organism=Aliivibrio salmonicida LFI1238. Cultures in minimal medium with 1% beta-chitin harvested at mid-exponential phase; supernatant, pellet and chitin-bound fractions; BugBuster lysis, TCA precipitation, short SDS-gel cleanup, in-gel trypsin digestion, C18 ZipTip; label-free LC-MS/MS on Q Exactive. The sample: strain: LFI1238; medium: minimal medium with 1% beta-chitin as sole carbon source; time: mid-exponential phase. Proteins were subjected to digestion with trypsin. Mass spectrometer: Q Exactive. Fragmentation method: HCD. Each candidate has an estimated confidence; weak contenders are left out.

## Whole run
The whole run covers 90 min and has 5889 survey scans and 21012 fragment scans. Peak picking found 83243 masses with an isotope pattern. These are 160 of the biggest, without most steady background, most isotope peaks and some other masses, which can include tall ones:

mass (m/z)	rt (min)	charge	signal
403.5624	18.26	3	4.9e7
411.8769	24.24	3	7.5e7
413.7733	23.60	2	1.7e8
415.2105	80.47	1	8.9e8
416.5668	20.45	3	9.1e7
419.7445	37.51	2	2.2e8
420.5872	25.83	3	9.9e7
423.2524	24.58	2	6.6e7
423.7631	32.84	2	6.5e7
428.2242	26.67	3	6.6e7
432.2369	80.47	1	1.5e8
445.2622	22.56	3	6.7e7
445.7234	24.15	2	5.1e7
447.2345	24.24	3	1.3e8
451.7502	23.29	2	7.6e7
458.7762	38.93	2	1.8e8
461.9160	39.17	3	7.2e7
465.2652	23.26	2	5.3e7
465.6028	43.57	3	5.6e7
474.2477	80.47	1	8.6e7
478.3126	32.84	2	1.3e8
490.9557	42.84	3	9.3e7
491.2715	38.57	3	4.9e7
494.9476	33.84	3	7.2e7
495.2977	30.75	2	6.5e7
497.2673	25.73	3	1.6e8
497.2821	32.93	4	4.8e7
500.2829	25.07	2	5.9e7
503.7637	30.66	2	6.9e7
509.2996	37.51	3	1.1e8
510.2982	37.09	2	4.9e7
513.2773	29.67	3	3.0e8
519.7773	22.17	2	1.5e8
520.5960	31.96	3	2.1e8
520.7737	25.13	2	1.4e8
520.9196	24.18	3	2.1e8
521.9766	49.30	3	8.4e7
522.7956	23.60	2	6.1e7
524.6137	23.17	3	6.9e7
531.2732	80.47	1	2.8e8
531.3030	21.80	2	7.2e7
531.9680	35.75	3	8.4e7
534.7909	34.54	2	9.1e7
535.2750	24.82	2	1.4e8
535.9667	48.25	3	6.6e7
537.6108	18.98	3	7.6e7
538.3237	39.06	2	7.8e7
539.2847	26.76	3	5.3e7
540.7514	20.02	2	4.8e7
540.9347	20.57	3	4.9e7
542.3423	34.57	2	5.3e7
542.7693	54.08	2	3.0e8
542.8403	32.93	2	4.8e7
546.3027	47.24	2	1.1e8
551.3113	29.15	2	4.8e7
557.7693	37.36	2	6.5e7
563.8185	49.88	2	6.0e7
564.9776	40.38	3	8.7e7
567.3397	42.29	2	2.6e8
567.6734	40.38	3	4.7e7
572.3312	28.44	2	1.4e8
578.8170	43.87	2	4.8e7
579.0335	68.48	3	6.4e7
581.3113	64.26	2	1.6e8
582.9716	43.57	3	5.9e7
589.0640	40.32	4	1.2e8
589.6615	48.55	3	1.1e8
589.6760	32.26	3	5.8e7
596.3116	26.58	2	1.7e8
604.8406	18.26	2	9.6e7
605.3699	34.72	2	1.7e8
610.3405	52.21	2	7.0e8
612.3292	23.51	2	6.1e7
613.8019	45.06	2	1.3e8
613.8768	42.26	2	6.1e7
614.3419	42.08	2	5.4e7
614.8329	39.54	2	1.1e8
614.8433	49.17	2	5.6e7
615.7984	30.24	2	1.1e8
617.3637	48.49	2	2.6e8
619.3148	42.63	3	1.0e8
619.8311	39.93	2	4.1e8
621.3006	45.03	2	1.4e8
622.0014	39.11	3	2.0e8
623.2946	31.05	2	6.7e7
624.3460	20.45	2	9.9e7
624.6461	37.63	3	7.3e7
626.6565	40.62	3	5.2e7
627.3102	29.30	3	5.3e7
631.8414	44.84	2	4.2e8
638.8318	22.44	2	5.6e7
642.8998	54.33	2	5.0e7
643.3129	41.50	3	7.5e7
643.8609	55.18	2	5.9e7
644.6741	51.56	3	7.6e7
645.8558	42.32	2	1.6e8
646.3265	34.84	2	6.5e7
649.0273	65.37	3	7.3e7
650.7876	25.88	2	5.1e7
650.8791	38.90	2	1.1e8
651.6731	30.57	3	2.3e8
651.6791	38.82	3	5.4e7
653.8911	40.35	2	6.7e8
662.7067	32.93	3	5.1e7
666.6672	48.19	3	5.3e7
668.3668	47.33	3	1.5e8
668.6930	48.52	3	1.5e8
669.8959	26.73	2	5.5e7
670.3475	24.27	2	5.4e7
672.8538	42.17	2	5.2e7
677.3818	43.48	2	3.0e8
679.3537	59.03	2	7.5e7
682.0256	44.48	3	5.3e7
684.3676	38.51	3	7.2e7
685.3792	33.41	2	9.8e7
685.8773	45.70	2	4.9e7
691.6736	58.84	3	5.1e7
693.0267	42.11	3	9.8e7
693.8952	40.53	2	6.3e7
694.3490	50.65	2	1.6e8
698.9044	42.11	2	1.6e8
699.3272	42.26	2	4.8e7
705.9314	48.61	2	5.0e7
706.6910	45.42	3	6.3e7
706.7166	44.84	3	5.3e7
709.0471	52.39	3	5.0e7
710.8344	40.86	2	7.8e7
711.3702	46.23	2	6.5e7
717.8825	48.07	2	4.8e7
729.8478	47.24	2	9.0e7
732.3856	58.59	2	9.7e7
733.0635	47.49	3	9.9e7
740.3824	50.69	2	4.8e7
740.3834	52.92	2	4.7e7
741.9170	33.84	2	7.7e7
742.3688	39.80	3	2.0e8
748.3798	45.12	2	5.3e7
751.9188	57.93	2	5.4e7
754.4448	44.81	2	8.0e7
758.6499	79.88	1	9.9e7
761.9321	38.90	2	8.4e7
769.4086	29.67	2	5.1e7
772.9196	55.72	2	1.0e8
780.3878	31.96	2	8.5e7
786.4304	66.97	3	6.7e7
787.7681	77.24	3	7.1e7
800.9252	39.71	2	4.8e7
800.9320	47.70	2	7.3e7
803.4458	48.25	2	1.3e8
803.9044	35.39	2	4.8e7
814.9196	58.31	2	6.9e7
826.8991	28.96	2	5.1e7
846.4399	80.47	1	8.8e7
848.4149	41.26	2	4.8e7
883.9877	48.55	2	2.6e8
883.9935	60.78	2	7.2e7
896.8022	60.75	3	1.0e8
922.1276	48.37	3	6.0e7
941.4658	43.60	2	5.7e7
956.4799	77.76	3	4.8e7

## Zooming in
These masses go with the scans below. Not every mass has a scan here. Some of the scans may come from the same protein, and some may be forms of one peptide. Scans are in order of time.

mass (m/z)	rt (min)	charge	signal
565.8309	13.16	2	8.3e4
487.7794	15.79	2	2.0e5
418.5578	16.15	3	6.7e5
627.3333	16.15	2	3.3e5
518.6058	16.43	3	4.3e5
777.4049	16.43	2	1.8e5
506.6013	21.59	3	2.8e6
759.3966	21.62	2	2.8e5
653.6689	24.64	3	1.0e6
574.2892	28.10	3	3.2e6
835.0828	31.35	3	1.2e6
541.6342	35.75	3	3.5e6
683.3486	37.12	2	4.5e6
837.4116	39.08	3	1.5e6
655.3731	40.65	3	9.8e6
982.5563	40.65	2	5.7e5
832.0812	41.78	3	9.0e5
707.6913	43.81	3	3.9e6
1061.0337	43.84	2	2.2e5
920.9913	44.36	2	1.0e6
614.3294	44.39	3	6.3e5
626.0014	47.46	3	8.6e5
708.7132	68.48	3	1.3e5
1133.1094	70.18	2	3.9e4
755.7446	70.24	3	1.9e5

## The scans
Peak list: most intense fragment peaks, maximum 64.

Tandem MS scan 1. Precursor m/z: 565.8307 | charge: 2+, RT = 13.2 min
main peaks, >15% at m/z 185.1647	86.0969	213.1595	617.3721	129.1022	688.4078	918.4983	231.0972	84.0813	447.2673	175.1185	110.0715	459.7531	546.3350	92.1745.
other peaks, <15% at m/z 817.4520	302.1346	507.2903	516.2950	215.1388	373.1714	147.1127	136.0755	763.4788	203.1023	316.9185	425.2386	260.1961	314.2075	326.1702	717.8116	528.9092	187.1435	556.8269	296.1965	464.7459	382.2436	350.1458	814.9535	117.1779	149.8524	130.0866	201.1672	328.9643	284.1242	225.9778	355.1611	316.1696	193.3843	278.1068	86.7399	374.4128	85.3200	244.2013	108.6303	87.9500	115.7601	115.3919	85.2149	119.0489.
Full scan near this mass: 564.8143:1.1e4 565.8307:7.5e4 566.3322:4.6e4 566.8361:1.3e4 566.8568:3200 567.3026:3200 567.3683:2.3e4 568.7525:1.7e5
Assigned peaks:
y1 +R	175.12
y4 +SGK	447.27
y5 +V	546.34
y6 +A	617.37
y7 +A	688.41
y8 +E	817.45
y9 +T	918.50
y9(2+)	459.75
y10(2+) +L	516.30
b2 +VL	213.16
b3 +T	314.21
y10-18(2+)	507.29
b3-18	296.20
b4-18	425.24
a2	185.16
precursor-18(2+)	556.83
internal LT-28	187.14
internal TE-28	203.10
internal LT	215.14
internal TE	231.10
internal TEA-18	284.12
internal TEA	302.13
internal TEAA	373.17
imm K-17	84.08
imm L/I	86.10
ID: VLTEAAVSGKR [99%]
Protein: DNA-directed RNA polymerase subunit beta' (rpoC, B6ENR2)

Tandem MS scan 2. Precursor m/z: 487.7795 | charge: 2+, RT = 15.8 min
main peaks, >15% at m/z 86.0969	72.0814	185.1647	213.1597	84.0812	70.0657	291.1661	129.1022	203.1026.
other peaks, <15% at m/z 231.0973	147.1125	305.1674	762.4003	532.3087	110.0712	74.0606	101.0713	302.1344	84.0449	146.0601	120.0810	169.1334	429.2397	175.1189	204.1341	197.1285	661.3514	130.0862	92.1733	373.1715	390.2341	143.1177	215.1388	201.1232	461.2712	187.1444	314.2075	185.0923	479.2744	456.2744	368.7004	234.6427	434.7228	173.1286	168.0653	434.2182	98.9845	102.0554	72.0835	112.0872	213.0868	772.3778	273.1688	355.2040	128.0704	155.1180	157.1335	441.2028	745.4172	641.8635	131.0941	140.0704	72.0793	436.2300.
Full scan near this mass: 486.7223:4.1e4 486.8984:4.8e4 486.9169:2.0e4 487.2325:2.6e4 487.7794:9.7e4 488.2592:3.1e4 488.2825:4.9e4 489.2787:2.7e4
Compared with scan 1, this peptide measures about 156.10 Da lighter. Shared peaks include scan 1's b2 and b3. Moved by the same mass: scan 1's y4 to 291.17 (y3 here), y5 to 390.23 (y4 here), y6 to 461.27 (y5 here), y7 to 532.31 (y6 here), y8 to 661.35 (y7 here).
Assigned peaks:
y1 +K	147.11
y2 +G	204.13
y3 +S	291.17
y4 +V	390.23
y5 +A	461.27
y6 +A	532.31
y7 +E	661.35
y8 +T	762.40
b2 +VL	213.16
b3 +T	314.21
y1-18	129.10
y1-17	130.09
y9-18(2+)	429.24
a2	185.16
internal LT-28	187.14
internal LT-18	197.13
internal TE-28	203.10
internal TE-18	213.09
internal LT	215.14
internal TE	231.10
internal TEA	302.13
internal TEAA	373.17
imm V	72.08
imm T	74.06
imm E-18	84.04
imm K-17	84.08
imm L/I	86.10
imm E	102.06
ID: VLTEAAVSGK [99%]
Protein: DNA-directed RNA polymerase subunit beta' (rpoC, B6ENR2)

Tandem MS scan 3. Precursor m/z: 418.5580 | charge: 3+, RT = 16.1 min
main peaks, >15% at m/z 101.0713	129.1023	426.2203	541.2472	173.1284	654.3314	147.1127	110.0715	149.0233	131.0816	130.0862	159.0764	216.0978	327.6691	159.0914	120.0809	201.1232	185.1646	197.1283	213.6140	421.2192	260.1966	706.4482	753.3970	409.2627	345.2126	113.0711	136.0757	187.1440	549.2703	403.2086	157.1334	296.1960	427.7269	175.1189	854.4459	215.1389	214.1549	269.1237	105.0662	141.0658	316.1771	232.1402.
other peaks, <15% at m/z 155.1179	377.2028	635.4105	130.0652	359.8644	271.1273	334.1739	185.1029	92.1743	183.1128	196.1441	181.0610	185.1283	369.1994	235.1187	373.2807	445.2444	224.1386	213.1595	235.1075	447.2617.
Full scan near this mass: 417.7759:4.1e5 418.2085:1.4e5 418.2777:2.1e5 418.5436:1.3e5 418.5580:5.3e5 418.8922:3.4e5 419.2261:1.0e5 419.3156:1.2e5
Assigned peaks:
y1 +R	175.12
y2 +G	232.14
y3 +H	369.20
y3(2+)	185.10
y4 +G	426.22
y4(2+)	213.61
y5 +D	541.25
y5(2+)	271.13
y6 +I	654.33
y6(2+)	327.67
y7 +V	753.40
y7(2+)	377.20
y8 +T	854.45
y8(2+)	427.73
b2 +AS	159.08
b2-18	141.07
b3-18	269.12
a2	131.08
imm Q	101.07
imm H	110.07
ID: ASQLTVIDGHGR [99%]
Protein: DNA-directed RNA polymerase subunit beta' (rpoC, B6ENR2)

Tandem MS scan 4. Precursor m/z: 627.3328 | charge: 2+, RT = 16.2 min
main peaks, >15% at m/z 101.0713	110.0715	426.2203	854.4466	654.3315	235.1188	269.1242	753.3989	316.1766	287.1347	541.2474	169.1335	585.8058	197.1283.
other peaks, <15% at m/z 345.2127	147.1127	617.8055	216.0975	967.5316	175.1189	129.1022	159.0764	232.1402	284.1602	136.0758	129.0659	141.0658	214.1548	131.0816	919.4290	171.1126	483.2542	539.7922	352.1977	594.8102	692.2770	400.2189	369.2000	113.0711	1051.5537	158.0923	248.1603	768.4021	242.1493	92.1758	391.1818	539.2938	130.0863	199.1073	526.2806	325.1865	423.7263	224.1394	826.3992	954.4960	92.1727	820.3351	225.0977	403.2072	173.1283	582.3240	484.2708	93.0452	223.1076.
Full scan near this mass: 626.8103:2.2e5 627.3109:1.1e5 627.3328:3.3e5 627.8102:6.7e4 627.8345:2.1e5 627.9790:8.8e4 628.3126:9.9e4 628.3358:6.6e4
The same neutral mass as scan 3, in a different charge state and at about the same time. The peaks in common include scan 3's y1, y2, y3, y4, y5, y6, y7 and y8.
Assigned peaks:
y1 +R	175.12
y2 +G	232.14
y3 +H	369.20
y4 +G	426.22
y5 +D	541.25
y6 +I	654.33
y7 +V	753.40
y8 +T	854.45
y9 +L	967.53
y9(2+)	484.27
b2 +AS	159.08
b3 +Q	287.13
b4 +L	400.22
y1-17	158.09
y10-18(2+)	539.29
b2-18	141.07
b3-18	269.12
b5-18	483.25
b6-18	582.32
a2	131.08
internal QL-28	214.15
internal SQ	216.10
internal QL	242.15
imm Q	101.07
imm H	110.07
ID: ASQLTVIDGHGR [99%]
Protein: DNA-directed RNA polymerase subunit beta' (rpoC, B6ENR2)

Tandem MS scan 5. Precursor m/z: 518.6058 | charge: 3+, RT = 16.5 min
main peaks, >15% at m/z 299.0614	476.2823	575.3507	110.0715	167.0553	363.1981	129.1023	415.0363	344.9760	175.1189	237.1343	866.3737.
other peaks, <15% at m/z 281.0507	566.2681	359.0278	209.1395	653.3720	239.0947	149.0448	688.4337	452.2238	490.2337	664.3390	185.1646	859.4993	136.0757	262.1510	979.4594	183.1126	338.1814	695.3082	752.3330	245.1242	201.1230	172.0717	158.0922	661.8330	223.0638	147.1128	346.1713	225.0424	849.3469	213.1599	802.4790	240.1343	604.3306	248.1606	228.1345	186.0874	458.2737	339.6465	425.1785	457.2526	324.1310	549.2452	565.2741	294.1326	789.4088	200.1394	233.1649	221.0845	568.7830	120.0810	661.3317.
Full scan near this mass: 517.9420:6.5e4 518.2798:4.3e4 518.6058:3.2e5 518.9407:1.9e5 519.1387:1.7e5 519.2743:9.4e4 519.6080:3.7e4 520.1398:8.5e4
Assigned peaks:
y1 +R	175.12
y2 +S	262.15
y3 +T	363.20
y4 +I	476.28
y5 +V	575.35
y6 +L	688.43
y7 +N	802.48
y8 +G	859.50
b2 +HV	237.13
b3 +T	338.18
b4 +N	452.22
b5 +N	566.27
b6 +E	695.31
b7 +G	752.33
b8 +N	866.37
b9 +L	979.46
b9(2+)	490.23
y1-17	158.09
y2-17	245.12
y3-17	346.17
y4-18	458.27
b5-17	549.25
b6-17(2+)	339.65
b8-17	849.35
b8-17(2+)	425.18
a2	209.14
internal GN	172.07
internal VT-18	183.11
internal LV-28	185.16
internal NL-28	200.14
internal VT	201.12
internal LV	213.16
internal NL	228.13
imm H	110.07
ID: HVTNNEGNLVITSR [99%]
Protein: DNA-directed RNA polymerase subunit beta' (rpoC, B6ENR2)

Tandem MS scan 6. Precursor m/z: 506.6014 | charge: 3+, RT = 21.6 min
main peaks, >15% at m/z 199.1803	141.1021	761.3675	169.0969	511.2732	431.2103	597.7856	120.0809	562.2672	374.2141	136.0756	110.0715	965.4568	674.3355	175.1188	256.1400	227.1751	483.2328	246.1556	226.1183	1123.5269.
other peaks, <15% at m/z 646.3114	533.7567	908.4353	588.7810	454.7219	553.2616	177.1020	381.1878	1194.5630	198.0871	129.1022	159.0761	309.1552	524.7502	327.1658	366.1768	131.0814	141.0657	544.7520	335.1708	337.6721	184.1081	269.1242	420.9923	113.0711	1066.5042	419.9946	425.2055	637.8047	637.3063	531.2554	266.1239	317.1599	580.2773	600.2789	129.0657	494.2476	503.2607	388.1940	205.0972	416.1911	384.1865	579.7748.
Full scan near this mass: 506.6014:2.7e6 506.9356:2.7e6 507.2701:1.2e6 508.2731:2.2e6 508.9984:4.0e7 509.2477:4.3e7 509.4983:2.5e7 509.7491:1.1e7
Assigned peaks:
y1 +R	175.12
y2 +A	246.16
y3 +Q	374.21
y4 +H	511.27
y4(2+)	256.14
y5 +Y	674.34
y5(2+)	337.67
y6 +S	761.37
y6(2+)	381.19
y7 +F	908.44
y7(2+)	454.72
y8 +G	965.46
y8(2+)	483.23
y9 +T	1066.50
y9(2+)	533.76
y10 +G	1123.53
y10(2+)	562.27
y11 +A	1194.56
y11(2+)	597.79
y12(2+) +P	646.31
y12(3+)	431.21
b2 +LI	227.18
y4-17	494.25
y9-18(2+)	524.75
y10-18(2+)	553.26
y11-18(2+)	588.78
y12-18(2+)	637.31
y12-17(2+)	637.80
a2	199.18
internal AG	129.07
internal GT-28	131.08
internal GT-18	141.07
internal PA-28	141.10
internal GT	159.08
internal PA	169.10
internal GF-28	177.10
internal GF	205.10
internal PAG	226.12
internal HQ	266.12
internal PAGT	327.17
internal PAGTG	384.19
internal PAGTGF	531.26
imm H	110.07
imm F	120.08
imm Y	136.08
ID: LIPAGTGFSYHQAR [99%]
Protein: DNA-directed RNA polymerase subunit beta' (rpoC, B6ENR2)

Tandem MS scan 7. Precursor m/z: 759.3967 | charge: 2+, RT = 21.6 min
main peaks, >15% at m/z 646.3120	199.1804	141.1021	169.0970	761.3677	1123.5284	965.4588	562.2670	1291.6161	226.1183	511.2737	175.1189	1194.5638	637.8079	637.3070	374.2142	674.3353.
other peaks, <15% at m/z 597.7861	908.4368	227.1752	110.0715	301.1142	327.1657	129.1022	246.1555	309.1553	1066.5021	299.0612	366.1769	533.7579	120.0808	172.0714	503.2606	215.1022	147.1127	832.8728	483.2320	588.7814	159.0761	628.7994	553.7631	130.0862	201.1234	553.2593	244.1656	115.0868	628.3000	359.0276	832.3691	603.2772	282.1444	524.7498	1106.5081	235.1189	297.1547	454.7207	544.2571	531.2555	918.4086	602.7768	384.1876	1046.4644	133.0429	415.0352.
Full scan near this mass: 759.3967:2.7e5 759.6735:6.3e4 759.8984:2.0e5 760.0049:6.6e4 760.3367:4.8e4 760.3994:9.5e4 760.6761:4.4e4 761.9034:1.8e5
The same neutral mass as scan 6, at another charge and at about the same time. Shared peaks include scan 6's y8(2+), y9, y9(2+), y10, y10(2+), y11, y11(2+) and y12(2+).
Assigned peaks:
y1 +R	175.12
y2 +A	246.16
y3 +Q	374.21
y4 +H	511.27
y5 +Y	674.34
y6 +S	761.37
y7 +F	908.44
y7(2+)	454.72
y8 +G	965.46
y8(2+)	483.23
y9 +T	1066.50
y9(2+)	533.76
y10 +G	1123.53
y10(2+)	562.27
y11 +A	1194.56
y11(2+)	597.79
y12 +P	1291.62
y12(2+)	646.31
b2 +LI	227.18
y9-18(2+)	524.75
y10-17	1106.51
y10-18(2+)	553.26
y11-18(2+)	588.78
y12-18(2+)	637.31
a2	199.18
internal PA-28	141.10
internal GT	159.08
internal PA	169.10
internal PAG	226.12
internal PAGT	327.17
internal PAGTG	384.19
internal PAGTGF	531.26
imm H	110.07
imm F	120.08
y10-18(2+)+i	553.76
y12-18(2+)+i	637.81
ID: LIPAGTGFSYHQAR [99%]
Protein: DNA-directed RNA polymerase subunit beta' (rpoC, B6ENR2)

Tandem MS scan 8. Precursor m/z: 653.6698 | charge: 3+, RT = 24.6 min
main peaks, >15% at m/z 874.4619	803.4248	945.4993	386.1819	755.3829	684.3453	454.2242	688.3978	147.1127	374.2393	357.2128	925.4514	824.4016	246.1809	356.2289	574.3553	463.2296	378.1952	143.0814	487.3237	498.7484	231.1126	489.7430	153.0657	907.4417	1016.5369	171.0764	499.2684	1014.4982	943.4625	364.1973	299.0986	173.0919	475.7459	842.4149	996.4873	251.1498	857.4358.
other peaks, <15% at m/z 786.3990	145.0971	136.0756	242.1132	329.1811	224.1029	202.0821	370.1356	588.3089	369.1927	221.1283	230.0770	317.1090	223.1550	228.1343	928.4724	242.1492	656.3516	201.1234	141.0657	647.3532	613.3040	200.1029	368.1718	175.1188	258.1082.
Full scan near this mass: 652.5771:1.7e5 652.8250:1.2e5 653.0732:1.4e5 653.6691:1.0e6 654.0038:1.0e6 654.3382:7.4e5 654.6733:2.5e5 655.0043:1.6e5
Assigned peaks:
y1 +K	147.11
y2 +V	246.18
y3 +Q	374.24
y4 +I	487.32
y5 +S	574.36
y6 +N	688.40
y7 +D	803.42
y8 +A	874.46
y9 +A	945.50
y10 +A	1016.54
b3 +TFH	386.18
b4 +I	499.27
b6 +GG	613.30
b7 +A	684.35
b8 +A	755.38
b8(2+)	378.20
b9 +S	842.41
b10 +T	943.46
b11 +A	1014.50
y3-18	356.23
y3-17	357.21
y7-17	786.40
y8-17	857.44
y9-17	928.47
b2-18	231.11
b3-18	368.17
b8-18(2+)	369.19
b9-18	824.40
b10-18	925.45
b10-18(2+)	463.23
b11-18	996.49
b11-18(2+)	498.75
a2	221.13
a7	656.35
internal AA	143.08
internal TA-28	145.10
internal TA	173.09
internal GAA	200.10
internal SI	201.12
internal NS	202.08
internal HI-28	223.16
internal QV	228.13
internal DN	230.08
internal IQ	242.15
internal HI	251.15
internal AAD	258.11
internal DNS-18	299.10
internal DNS	317.11
internal SIQ	329.18
ID: TFHIGGAASTAAADNSIQVK [99%]
Protein: DNA-directed RNA polymerase subunit beta' (rpoC, B6ENR2)

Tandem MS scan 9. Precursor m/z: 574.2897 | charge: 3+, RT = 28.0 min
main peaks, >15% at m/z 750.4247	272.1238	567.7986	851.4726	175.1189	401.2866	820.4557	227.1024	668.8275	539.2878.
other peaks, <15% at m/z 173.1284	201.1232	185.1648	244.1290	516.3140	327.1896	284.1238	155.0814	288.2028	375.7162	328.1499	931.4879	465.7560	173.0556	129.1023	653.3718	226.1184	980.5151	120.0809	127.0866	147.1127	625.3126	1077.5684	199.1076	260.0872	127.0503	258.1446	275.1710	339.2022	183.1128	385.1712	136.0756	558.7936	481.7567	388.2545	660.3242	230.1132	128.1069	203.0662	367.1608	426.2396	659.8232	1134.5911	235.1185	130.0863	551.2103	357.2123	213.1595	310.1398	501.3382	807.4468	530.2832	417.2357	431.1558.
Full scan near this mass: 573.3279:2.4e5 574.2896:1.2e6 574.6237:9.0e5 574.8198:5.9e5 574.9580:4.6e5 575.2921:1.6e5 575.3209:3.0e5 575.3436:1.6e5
Assigned peaks:
y1 +R	175.12
y2 +L	288.20
y3 +I	401.29
y4 +D	516.31
y5 +H	653.37
y5(2+)	327.19
y6 +P	750.42
y6(2+)	375.72
y7 +T	851.47
y7(2+)	426.24
y8 +E	980.52
y9 +P	1077.57
y9(2+)	539.29
y10 +G	1134.59
y10(2+)	567.80
y11(2+) +D	625.31
y12(2+) +S	668.83
b2 +GD	173.06
b3 +V	272.12
y7-18(2+)	417.24
y8-18(2+)	481.76
y9-18(2+)	530.28
y10-18(2+)	558.79
y12-18(2+)	659.82
a3	244.13
internal GP-28	127.09
internal GP	155.08
internal IS-28	173.13
internal IS-18	183.11
internal VI-28	185.16
internal TP	199.11
internal IS	201.12
internal SD	203.07
internal VI	213.16
internal PE	227.10
internal PH	235.12
internal SDG	260.09
internal GPE	284.12
internal PET-18	310.14
internal PET	328.15
internal GPET	385.17
y12-18(2+)+i	660.32
ID: GDVISDGPETPHDILR [99%]
Protein: DNA-directed RNA polymerase subunit beta' (rpoC, B6ENR2)

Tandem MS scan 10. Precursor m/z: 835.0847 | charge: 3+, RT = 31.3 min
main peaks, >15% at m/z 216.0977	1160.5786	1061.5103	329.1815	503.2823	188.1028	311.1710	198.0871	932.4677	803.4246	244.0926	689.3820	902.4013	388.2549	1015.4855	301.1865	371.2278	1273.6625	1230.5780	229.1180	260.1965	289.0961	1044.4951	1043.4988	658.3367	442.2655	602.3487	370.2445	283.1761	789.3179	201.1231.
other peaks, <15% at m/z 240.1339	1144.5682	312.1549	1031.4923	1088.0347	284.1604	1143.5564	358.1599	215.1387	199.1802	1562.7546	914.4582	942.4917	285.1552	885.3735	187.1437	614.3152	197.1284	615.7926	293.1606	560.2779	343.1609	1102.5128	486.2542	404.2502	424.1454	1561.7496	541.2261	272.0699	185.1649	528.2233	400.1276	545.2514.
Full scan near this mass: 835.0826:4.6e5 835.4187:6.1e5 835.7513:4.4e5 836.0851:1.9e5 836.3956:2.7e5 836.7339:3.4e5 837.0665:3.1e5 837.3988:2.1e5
Assigned peaks:
y2 +IK	260.20
y3 +Q	388.25
y4 +D	503.28
y5 +V	602.35
y6 +S	689.38
y7 +N	803.42
y8 +E	932.47
y9 +E	1061.51
y10 +V	1160.58
y11 +I	1273.66
y13 +C[Carbamidomethyl]Q	1561.75
y17(2+)	1031.49
y18(2+) +L	1088.03
y19(2+) +L	1144.57
b2 +NT	216.10
b3 +L	329.18
b4 +L	442.27
b8	942.49
b9 +C[Carbamidomethyl]	1102.51
b10 +Q	1230.58
b10(2+)	615.79
y3-18	370.24
y3-17	371.23
y4-17	486.25
y8-18	914.46
y9-18	1043.50
y10-17	1143.56
b2-18	198.09
b3-18	311.17
b3-17	312.15
a2	188.10
a3	301.19
internal TL-28	187.14
internal TL-18	197.13
internal LD-28	201.12
internal TL	215.14
internal LD	229.12
internal EN	244.09
internal QC[Carbamidomethyl]	289.10
internal VDQ	343.16
internal LDE	358.16
internal KQC[Carbamidomethyl]Q	545.25
y9-18+i	1044.50
y13+i	1562.75
ID: NTLLDEKQC[Carbamidomethyl]QIVEENSVDQIK [99%]
Protein: DNA-directed RNA polymerase subunit beta' (rpoC, B6ENR2)

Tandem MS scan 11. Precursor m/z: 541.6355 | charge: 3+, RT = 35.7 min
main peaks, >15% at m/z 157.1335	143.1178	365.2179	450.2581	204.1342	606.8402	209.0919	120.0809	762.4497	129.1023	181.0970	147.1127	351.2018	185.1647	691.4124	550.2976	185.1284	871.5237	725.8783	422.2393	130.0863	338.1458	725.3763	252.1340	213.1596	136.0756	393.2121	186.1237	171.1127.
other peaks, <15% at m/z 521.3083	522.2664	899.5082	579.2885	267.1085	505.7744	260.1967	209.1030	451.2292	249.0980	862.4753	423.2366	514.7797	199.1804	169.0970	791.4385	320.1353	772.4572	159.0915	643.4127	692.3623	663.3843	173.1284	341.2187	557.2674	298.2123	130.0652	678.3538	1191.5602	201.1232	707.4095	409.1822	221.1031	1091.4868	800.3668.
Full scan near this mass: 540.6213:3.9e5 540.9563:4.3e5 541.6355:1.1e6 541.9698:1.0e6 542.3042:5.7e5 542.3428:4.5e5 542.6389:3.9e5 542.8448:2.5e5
Assigned peaks:
y1 +K	147.11
y2 +G	204.13
y3 +F	351.20
y4 +A	422.24
y5 +V	521.31
y7 +GI	691.41
y8 +A	762.45
y9 +H	899.51
y9(2+)	450.26
y10(2+) +E	514.78
y11(2+) +A	550.30
y12(2+) +L	606.84
y13(2+) +I	663.38
y1-18	129.10
y1-17	130.09
y2-18	186.12
y10-18(2+)	505.77
b2-18	209.09
b4-18	393.21
internal AIL	298.21
internal AEH-18	320.14
internal AEH	338.15
internal AGIV	341.22
internal AEHA	409.18
internal LAEH	451.23
imm F	120.08
ID: EPAILAEHAGIVAFGK [99%]
Protein: DNA-directed RNA polymerase subunit beta' (rpoC, B6ENR2)

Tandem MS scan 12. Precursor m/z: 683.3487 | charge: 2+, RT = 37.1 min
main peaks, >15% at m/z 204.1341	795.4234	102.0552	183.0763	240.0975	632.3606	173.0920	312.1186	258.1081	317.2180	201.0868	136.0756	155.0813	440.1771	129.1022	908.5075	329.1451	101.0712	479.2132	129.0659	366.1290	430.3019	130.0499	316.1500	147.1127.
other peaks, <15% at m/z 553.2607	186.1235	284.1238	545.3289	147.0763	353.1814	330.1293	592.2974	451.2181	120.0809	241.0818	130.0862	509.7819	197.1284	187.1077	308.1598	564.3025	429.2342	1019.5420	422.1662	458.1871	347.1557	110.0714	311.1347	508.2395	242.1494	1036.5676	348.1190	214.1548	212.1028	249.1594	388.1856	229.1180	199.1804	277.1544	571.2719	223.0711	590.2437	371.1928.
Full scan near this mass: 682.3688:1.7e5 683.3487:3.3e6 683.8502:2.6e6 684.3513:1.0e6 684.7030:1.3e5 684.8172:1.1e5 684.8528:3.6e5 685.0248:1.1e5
Assigned peaks:
y1 +K	147.11
y2 +G	204.13
y3 +I	317.22
y4 +L	430.30
y5 +D	545.33
y6 +S	632.36
y7 +Y	795.42
y8 +L	908.51
y9 +Q	1036.57
b2 +EA	201.09
b3 +E	330.13
b4 +Q	458.19
b5 +L	571.27
y1-18	129.10
y1-17	130.09
y2-18	186.12
y2-17	187.11
y9-17	1019.54
y9-18(2+)	509.78
b2-18	183.08
b3-18	312.12
b4-18	440.18
b5-18	553.26
a1	102.06
a2	173.09
internal QL-28	214.15
internal DL	229.12
internal EQ-18	240.10
internal QL	242.15
internal LY-28	249.16
internal EQ	258.11
internal LY	277.15
internal AEQ-18	311.13
internal SDL	316.15
internal AEQ	329.15
internal YSD-18	348.12
internal EQL-18	353.18
internal YSD	366.13
internal EQL	371.19
internal SDLI	429.23
internal LYSD	479.21
imm Q	101.07
imm Y	136.08
ID: EAEQLYSDLIGK [99%]
Protein: Uncharacterized protein (VSAL_II0509, B6ERD0)

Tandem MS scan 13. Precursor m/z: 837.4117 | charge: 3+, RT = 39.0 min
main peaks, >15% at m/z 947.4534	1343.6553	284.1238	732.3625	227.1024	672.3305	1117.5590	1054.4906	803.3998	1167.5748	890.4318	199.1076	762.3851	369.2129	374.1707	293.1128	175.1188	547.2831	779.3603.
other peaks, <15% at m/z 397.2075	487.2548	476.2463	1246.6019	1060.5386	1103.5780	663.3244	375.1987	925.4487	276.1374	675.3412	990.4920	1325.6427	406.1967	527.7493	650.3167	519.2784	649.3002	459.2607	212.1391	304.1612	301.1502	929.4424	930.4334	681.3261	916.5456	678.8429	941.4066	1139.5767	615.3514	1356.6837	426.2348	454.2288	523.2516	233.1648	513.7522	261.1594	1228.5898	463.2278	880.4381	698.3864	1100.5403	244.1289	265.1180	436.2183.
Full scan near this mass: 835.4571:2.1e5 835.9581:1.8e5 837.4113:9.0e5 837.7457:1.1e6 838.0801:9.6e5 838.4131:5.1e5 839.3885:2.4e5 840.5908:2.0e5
Assigned peaks:
y1 +R	175.12
y2 +E	304.16
y3 +A	375.20
y4 +T	476.25
y5 +A	547.28
y6 +Q	675.34
y7 +G	732.36
y8 +A	803.40
y9 +S	890.43
y10 +G	947.45
y11 +L	1060.54
y12 +G	1117.56
y13 +E	1246.60
y14 +P	1343.66
y14(2+)	672.33
b2 +M[Oxidation]K	276.14
b5 +PEF	649.30
b6 +I	762.39
b7 +Y	925.45
b7(2+)	463.23
b8 +E	1054.49
b8(2+)	527.75
b9 +I	1167.57
y10-18	929.44
y10-17	930.43
y12-17	1100.54
y13-18	1228.59
y14-18	1325.64
y14-18(2+)	663.32
b2-64	212.14
b6-64	698.39
b8-64	990.49
b9-64	1103.58
a9	1139.58
internal PE-28	199.11
internal PE	227.10
internal FI-28	233.16
internal ATA	244.13
internal FI	261.16
internal YE-28	265.12
internal PEG	284.12
internal YE	293.11
internal QAT	301.15
internal PEF	374.17
internal IPEG	397.21
internal IYE	406.20
internal PEGLG	454.23
internal PEFI	487.25
internal IYEI	519.28
internal PEFIY	650.32
internal PEFIYE	779.36
ID: M[Oxidation]KPEFIYEIPEGLGSAGQATAER [99%]
Protein: Uncharacterized protein (VSAL_II0509, B6ERD0)

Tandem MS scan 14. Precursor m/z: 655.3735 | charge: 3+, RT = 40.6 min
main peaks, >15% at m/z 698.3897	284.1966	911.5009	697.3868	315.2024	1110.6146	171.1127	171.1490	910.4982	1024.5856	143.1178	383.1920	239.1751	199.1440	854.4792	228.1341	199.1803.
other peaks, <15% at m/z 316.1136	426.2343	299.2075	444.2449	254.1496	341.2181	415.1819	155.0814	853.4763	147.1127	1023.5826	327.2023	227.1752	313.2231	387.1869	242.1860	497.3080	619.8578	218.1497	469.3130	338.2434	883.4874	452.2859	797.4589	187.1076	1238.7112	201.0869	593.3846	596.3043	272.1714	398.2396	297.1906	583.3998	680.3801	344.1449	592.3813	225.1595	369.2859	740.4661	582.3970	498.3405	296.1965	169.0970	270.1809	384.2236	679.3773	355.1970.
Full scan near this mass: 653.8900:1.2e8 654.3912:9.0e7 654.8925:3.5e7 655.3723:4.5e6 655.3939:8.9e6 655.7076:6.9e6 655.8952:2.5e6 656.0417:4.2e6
Assigned peaks:
y2 +PR	272.17
y4 +LL	498.34
y6 +EI	740.47
y10	1110.61
y11 +K	1238.71
y11(2+)	619.86
y16(2+)	883.49
b2 +VV	199.14
b3 +A	270.18
a2	171.15
a3	242.19
ID: VVAEDVLKPGTDEILLPR [90%]
Protein: DNA-directed RNA polymerase subunit beta' (rpoC, B6ENR2)
Likely co-fragmented peptide: GLLLGGVPGVEPAK/2 at m/z 653.89, with y1 147.11, b2 171.11, y2 218.15, b3 284.20, y3 315.20, y4 444.24, y7 697.39, y9 853.48, y10 910.50, y11 1023.58

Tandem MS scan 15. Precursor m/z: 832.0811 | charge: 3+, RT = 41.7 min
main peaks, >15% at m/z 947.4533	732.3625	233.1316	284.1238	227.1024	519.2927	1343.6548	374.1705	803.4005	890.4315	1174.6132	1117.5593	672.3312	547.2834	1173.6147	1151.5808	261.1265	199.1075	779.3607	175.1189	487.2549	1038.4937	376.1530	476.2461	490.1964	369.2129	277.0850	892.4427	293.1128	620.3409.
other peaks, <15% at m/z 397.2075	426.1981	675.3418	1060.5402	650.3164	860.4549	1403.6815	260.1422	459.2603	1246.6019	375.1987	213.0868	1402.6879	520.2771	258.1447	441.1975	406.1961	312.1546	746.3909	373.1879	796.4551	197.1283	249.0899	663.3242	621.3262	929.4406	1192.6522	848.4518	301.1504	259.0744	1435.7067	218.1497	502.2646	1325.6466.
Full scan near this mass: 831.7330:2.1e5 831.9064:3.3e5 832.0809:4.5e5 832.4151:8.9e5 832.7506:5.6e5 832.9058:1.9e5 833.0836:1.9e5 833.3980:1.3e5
Compared with scan 13, the neutral mass is about 15.99 Da lighter. The peaks in common include scan 13's y8, y9, y10, y11, y12, y13, y14 and y14(2+). Moved by the same mass: that scan's b2 to 260.14, b6 to 746.39, b8 to 1038.49, b9 to 1151.58.
Assigned peaks:
y1 +R	175.12
y3 +AE	375.20
y4 +T	476.25
y5 +A	547.28
y6 +Q	675.34
y7 +G	732.36
y8 +A	803.40
y9 +S	890.43
y10 +G	947.45
y11 +L	1060.54
y12 +G	1117.56
y13 +E	1246.60
y14 +P	1343.65
y14(2+)	672.33
b2 +MK	260.14
b6	746.39
b8 +YE	1038.49
b9 +I	1151.58
y10-18	929.44
y14-18	1325.65
y14-18(2+)	663.32
internal PE-28	199.11
internal PE	227.10
internal LGS	258.14
internal PEG	284.12
internal YE	293.11
internal QAT	301.15
internal PEF	374.17
internal IPEG	397.21
internal IYE	406.20
internal PEFI	487.25
internal KPEF	502.26
internal PEFIY	650.32
internal PEFIYE	779.36
ID: MKPEFIYEIPEGLGSAGQATAER [99%]
Protein: Uncharacterized protein (VSAL_II0509, B6ERD0)

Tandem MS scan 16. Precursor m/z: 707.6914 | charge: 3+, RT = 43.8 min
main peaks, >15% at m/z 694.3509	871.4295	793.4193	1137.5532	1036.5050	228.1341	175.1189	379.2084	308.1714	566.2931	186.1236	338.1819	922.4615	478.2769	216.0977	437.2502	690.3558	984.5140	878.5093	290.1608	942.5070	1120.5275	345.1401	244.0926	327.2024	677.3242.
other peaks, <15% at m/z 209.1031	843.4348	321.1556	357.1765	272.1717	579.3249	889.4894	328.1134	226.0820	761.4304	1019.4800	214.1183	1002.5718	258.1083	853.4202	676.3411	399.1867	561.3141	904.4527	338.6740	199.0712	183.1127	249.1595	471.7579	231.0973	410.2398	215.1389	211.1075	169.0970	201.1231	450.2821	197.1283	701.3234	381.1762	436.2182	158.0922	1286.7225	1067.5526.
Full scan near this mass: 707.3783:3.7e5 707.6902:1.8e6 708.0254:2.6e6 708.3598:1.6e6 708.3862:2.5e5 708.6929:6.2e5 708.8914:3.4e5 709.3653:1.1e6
Assigned peaks:
y1 +R	175.12
y2 +Y	338.18
y3 +V	437.25
y4 +E	566.29
y5 +Q	694.35
y6 +V	793.42
y7 +E	922.46
y8 +N	1036.51
y9 +T	1137.55
b3 +GIH	308.17
b4 +A	379.21
b5 +V	478.28
b6 +T	579.32
b8 +EY	871.43
b8(2+)	436.22
b9 +I	984.51
y1-17	158.09
y2-17	321.16
y5-18	676.34
y5-17	677.32
y5-18(2+)	338.67
y7-18	904.45
y8-17	1019.48
y9-17	1120.53
b6-18	561.31
b7-18	690.36
b8-18	853.42
b10-18	1067.55
a5	450.28
a8	843.43
internal VT-18	183.11
internal IT-18	197.13
internal VT	201.12
internal HA	209.10
internal IT	215.14
internal TN	216.10
internal NE-18	226.08
internal VQ	228.13
internal TE	231.10
internal NE	244.09
internal QE	258.11
internal TNE	345.14
internal EVQ	357.18
ID: GIHAVTEYITNEVQEVYR [99%]
Protein: DNA-directed RNA polymerase subunit beta' (rpoC, B6ENR2)

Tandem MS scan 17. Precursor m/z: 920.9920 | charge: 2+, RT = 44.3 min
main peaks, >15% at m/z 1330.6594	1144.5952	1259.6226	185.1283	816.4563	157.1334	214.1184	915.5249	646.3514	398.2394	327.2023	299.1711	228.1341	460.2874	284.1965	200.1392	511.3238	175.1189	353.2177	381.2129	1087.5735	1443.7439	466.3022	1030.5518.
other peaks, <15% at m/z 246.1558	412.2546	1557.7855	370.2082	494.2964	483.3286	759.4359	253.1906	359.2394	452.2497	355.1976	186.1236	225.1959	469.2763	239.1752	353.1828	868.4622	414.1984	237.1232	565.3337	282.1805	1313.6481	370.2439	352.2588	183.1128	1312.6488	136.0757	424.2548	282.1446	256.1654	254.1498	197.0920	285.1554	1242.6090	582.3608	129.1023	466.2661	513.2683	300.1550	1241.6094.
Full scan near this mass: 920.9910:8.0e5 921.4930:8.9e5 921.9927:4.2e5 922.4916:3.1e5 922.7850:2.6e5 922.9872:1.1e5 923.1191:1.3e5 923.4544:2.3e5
Assigned peaks:
y1 +R	175.12
y2 +A	246.16
y3 +L	359.24
y4 +T	460.29
y6 +GE	646.35
y7 +I	759.44
y8 +G	816.46
y9 +V	915.52
y10 +D	1030.55
y11 +G	1087.57
y12 +G	1144.60
y13 +D	1259.62
y14 +A	1330.66
y15 +L	1443.74
y16 +N	1557.79
b2 +AI	185.13
b3 +V	284.20
b4 +N	398.24
b5 +L	511.32
b6 +A	582.36
y13-18	1241.61
y14-18	1312.65
b4-17	381.21
b5-17	494.30
b6-17	565.33
a2	157.13
a4	370.24
a5	483.33
internal VN-28	186.12
internal NL-28	200.14
internal VN	214.12
internal NL	228.13
internal NLA	299.17
internal LAD	300.16
internal IVN	327.20
internal NLAD	414.20
y13-18+i	1242.61
y14-18+i	1313.65
ID: AIVNLADGGDVGIGETLAR [99%]
Protein: DNA-directed RNA polymerase subunit beta' (rpoC, B6ENR2)

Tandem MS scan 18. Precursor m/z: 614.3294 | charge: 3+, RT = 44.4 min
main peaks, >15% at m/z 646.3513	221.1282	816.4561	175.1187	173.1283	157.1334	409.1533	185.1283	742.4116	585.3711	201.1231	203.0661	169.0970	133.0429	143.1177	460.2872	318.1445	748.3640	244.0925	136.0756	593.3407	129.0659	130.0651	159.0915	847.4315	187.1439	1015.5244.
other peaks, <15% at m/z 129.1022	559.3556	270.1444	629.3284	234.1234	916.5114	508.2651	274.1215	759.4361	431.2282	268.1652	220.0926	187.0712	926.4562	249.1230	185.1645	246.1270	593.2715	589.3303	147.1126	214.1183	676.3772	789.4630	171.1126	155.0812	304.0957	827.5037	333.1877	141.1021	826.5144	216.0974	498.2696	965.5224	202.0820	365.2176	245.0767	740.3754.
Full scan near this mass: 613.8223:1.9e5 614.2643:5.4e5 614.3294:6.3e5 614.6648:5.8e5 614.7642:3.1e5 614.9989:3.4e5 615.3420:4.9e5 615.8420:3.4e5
The same neutral mass as scan 17, in a different charge state and at about the same time. Shared peaks include that scan's b2, y1, y4, y6, y7 and y8.
Assigned peaks:
y1 +R	175.12
y4 +TLA	460.29
y5 +E	589.33
y6 +G	646.35
y7 +I	759.44
y8 +G	816.46
b2 +AI	185.13
b10	926.46
y6-17	629.33
y7-17	742.41
a2	157.13
internal ADG	244.09
ID: AIVNLADGGDVGIGETLAR [90%]
Protein: DNA-directed RNA polymerase subunit beta' (rpoC, B6ENR2)

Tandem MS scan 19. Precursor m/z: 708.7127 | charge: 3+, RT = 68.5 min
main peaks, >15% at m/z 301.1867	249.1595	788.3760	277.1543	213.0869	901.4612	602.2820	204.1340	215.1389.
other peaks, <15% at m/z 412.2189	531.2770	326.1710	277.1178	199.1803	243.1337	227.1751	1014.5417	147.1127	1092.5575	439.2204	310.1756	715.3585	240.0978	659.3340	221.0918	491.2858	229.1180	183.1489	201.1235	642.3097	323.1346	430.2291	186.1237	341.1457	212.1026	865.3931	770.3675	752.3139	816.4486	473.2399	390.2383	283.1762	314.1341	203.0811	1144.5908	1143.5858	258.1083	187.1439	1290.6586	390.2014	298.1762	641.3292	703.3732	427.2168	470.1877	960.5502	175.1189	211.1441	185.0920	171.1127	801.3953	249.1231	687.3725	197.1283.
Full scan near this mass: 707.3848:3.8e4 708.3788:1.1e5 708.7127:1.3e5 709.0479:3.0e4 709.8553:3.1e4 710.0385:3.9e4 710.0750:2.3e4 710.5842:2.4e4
Assigned peaks: nothing assigned
ID: no reliable match

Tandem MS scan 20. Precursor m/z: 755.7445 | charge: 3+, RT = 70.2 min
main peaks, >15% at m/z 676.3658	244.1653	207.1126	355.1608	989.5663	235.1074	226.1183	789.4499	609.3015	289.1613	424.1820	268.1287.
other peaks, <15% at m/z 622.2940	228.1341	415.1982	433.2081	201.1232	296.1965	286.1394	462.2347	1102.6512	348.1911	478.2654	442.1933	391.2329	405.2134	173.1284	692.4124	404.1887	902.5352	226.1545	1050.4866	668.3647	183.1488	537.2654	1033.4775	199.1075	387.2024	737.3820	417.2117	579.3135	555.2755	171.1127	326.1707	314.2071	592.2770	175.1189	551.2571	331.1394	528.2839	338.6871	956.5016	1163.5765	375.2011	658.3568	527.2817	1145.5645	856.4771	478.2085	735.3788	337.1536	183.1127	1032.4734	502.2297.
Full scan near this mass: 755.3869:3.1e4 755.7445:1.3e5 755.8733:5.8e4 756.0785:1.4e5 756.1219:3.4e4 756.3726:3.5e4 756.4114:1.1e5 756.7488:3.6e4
Assigned peaks:
y2 +PK	244.17
y3 +F	391.23
y4 +S	478.27
y5 +T	579.31
y6 +P	676.37
y6(2+)	338.69
y7 +I	789.45
y8 +L	902.54
y9 +S	989.57
y10 +I	1102.65
b2 +SF	235.11
b3 +I	348.19
b4 +N	462.23
b5 +F	609.30
b9	1050.49
b10 +L	1163.58
y2-18	226.15
y6-18	658.36
b5-17	592.28
b9-18	1032.47
b10-18	1145.56
a2	207.11
internal PT-28	171.11
internal SL-28	173.13
internal SL-18	183.11
internal PT	199.11
internal SL	201.12
internal PQ	226.12
internal IN	228.13
internal PTS-18	268.13
internal PTS	286.14
internal SLI-18	296.20
internal SLI	314.21
internal PQE	355.16
internal FIN	375.20
internal PTSF	433.21
internal PQES	442.19
internal FPQE	502.23
internal PQESL	555.28
internal PQESLI	668.36
ID: SFINFPQESLISLIPTSFPK [99%]
Protein: Signaling protein (VSAL_I2930, B6EGP9)

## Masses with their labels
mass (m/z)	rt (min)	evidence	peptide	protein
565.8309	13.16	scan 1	VLTEAAVSGKR	rpoC
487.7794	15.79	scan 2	VLTEAAVSGK	rpoC
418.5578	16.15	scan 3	ASQLTVIDGHGR	rpoC
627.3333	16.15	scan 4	ASQLTVIDGHGR	rpoC
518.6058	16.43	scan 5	HVTNNEGNLVITSR	rpoC
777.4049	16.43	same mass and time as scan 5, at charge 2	HVTNNEGNLVITSR	rpoC
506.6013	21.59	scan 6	LIPAGTGFSYHQAR	rpoC
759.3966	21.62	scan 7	LIPAGTGFSYHQAR	rpoC
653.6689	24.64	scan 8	TFHIGGAASTAAADNSIQVK	rpoC
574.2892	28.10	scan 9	GDVISDGPETPHDILR	rpoC
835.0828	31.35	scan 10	NTLLDEKQC[Carbamidomethyl]QIVEENSVDQIK	rpoC
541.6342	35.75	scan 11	EPAILAEHAGIVAFGK	rpoC
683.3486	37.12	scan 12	EAEQLYSDLIGK	Uncharacterized protein (B6ERD0)
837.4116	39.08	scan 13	M[Oxidation]KPEFIYEIPEGLGSAGQATAER	Uncharacterized protein (B6ERD0)
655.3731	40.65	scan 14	VVAEDVLKPGTDEILLPR	rpoC
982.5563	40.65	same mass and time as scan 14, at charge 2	VVAEDVLKPGTDEILLPR	rpoC
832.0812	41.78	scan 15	MKPEFIYEIPEGLGSAGQATAER	Uncharacterized protein (B6ERD0)
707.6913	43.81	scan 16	GIHAVTEYITNEVQEVYR	rpoC
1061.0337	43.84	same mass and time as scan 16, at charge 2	GIHAVTEYITNEVQEVYR	rpoC
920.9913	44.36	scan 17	AIVNLADGGDVGIGETLAR	rpoC
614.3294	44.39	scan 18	AIVNLADGGDVGIGETLAR	rpoC
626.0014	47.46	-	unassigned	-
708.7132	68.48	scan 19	unassigned	-
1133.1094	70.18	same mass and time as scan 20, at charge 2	SFINFPQESLISLIPTSFPK	Signaling protein (B6EGP9)
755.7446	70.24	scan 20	SFINFPQESLISLIPTSFPK	Signaling protein (B6EGP9)

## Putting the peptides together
- Scans 1, 2, 3, 4, 5, 6, 7, 8, 9, 10, 11, 14, 16, 17 and 18: 12 peptides of DNA-directed RNA polymerase subunit beta' (rpoC, B6ENR2). These scans cover residues 843-881, 934-953, 965-990, 1105-1123, 1152-1167, 1207-1222, 1225-1242, 1331-1341 and 1356-1369 of its 1401 residues.
- Scans 12, 13 and 15: 2 peptides of Uncharacterized protein (VSAL_II0509, B6ERD0). These scans cover residues 16-50 of its 81 residues.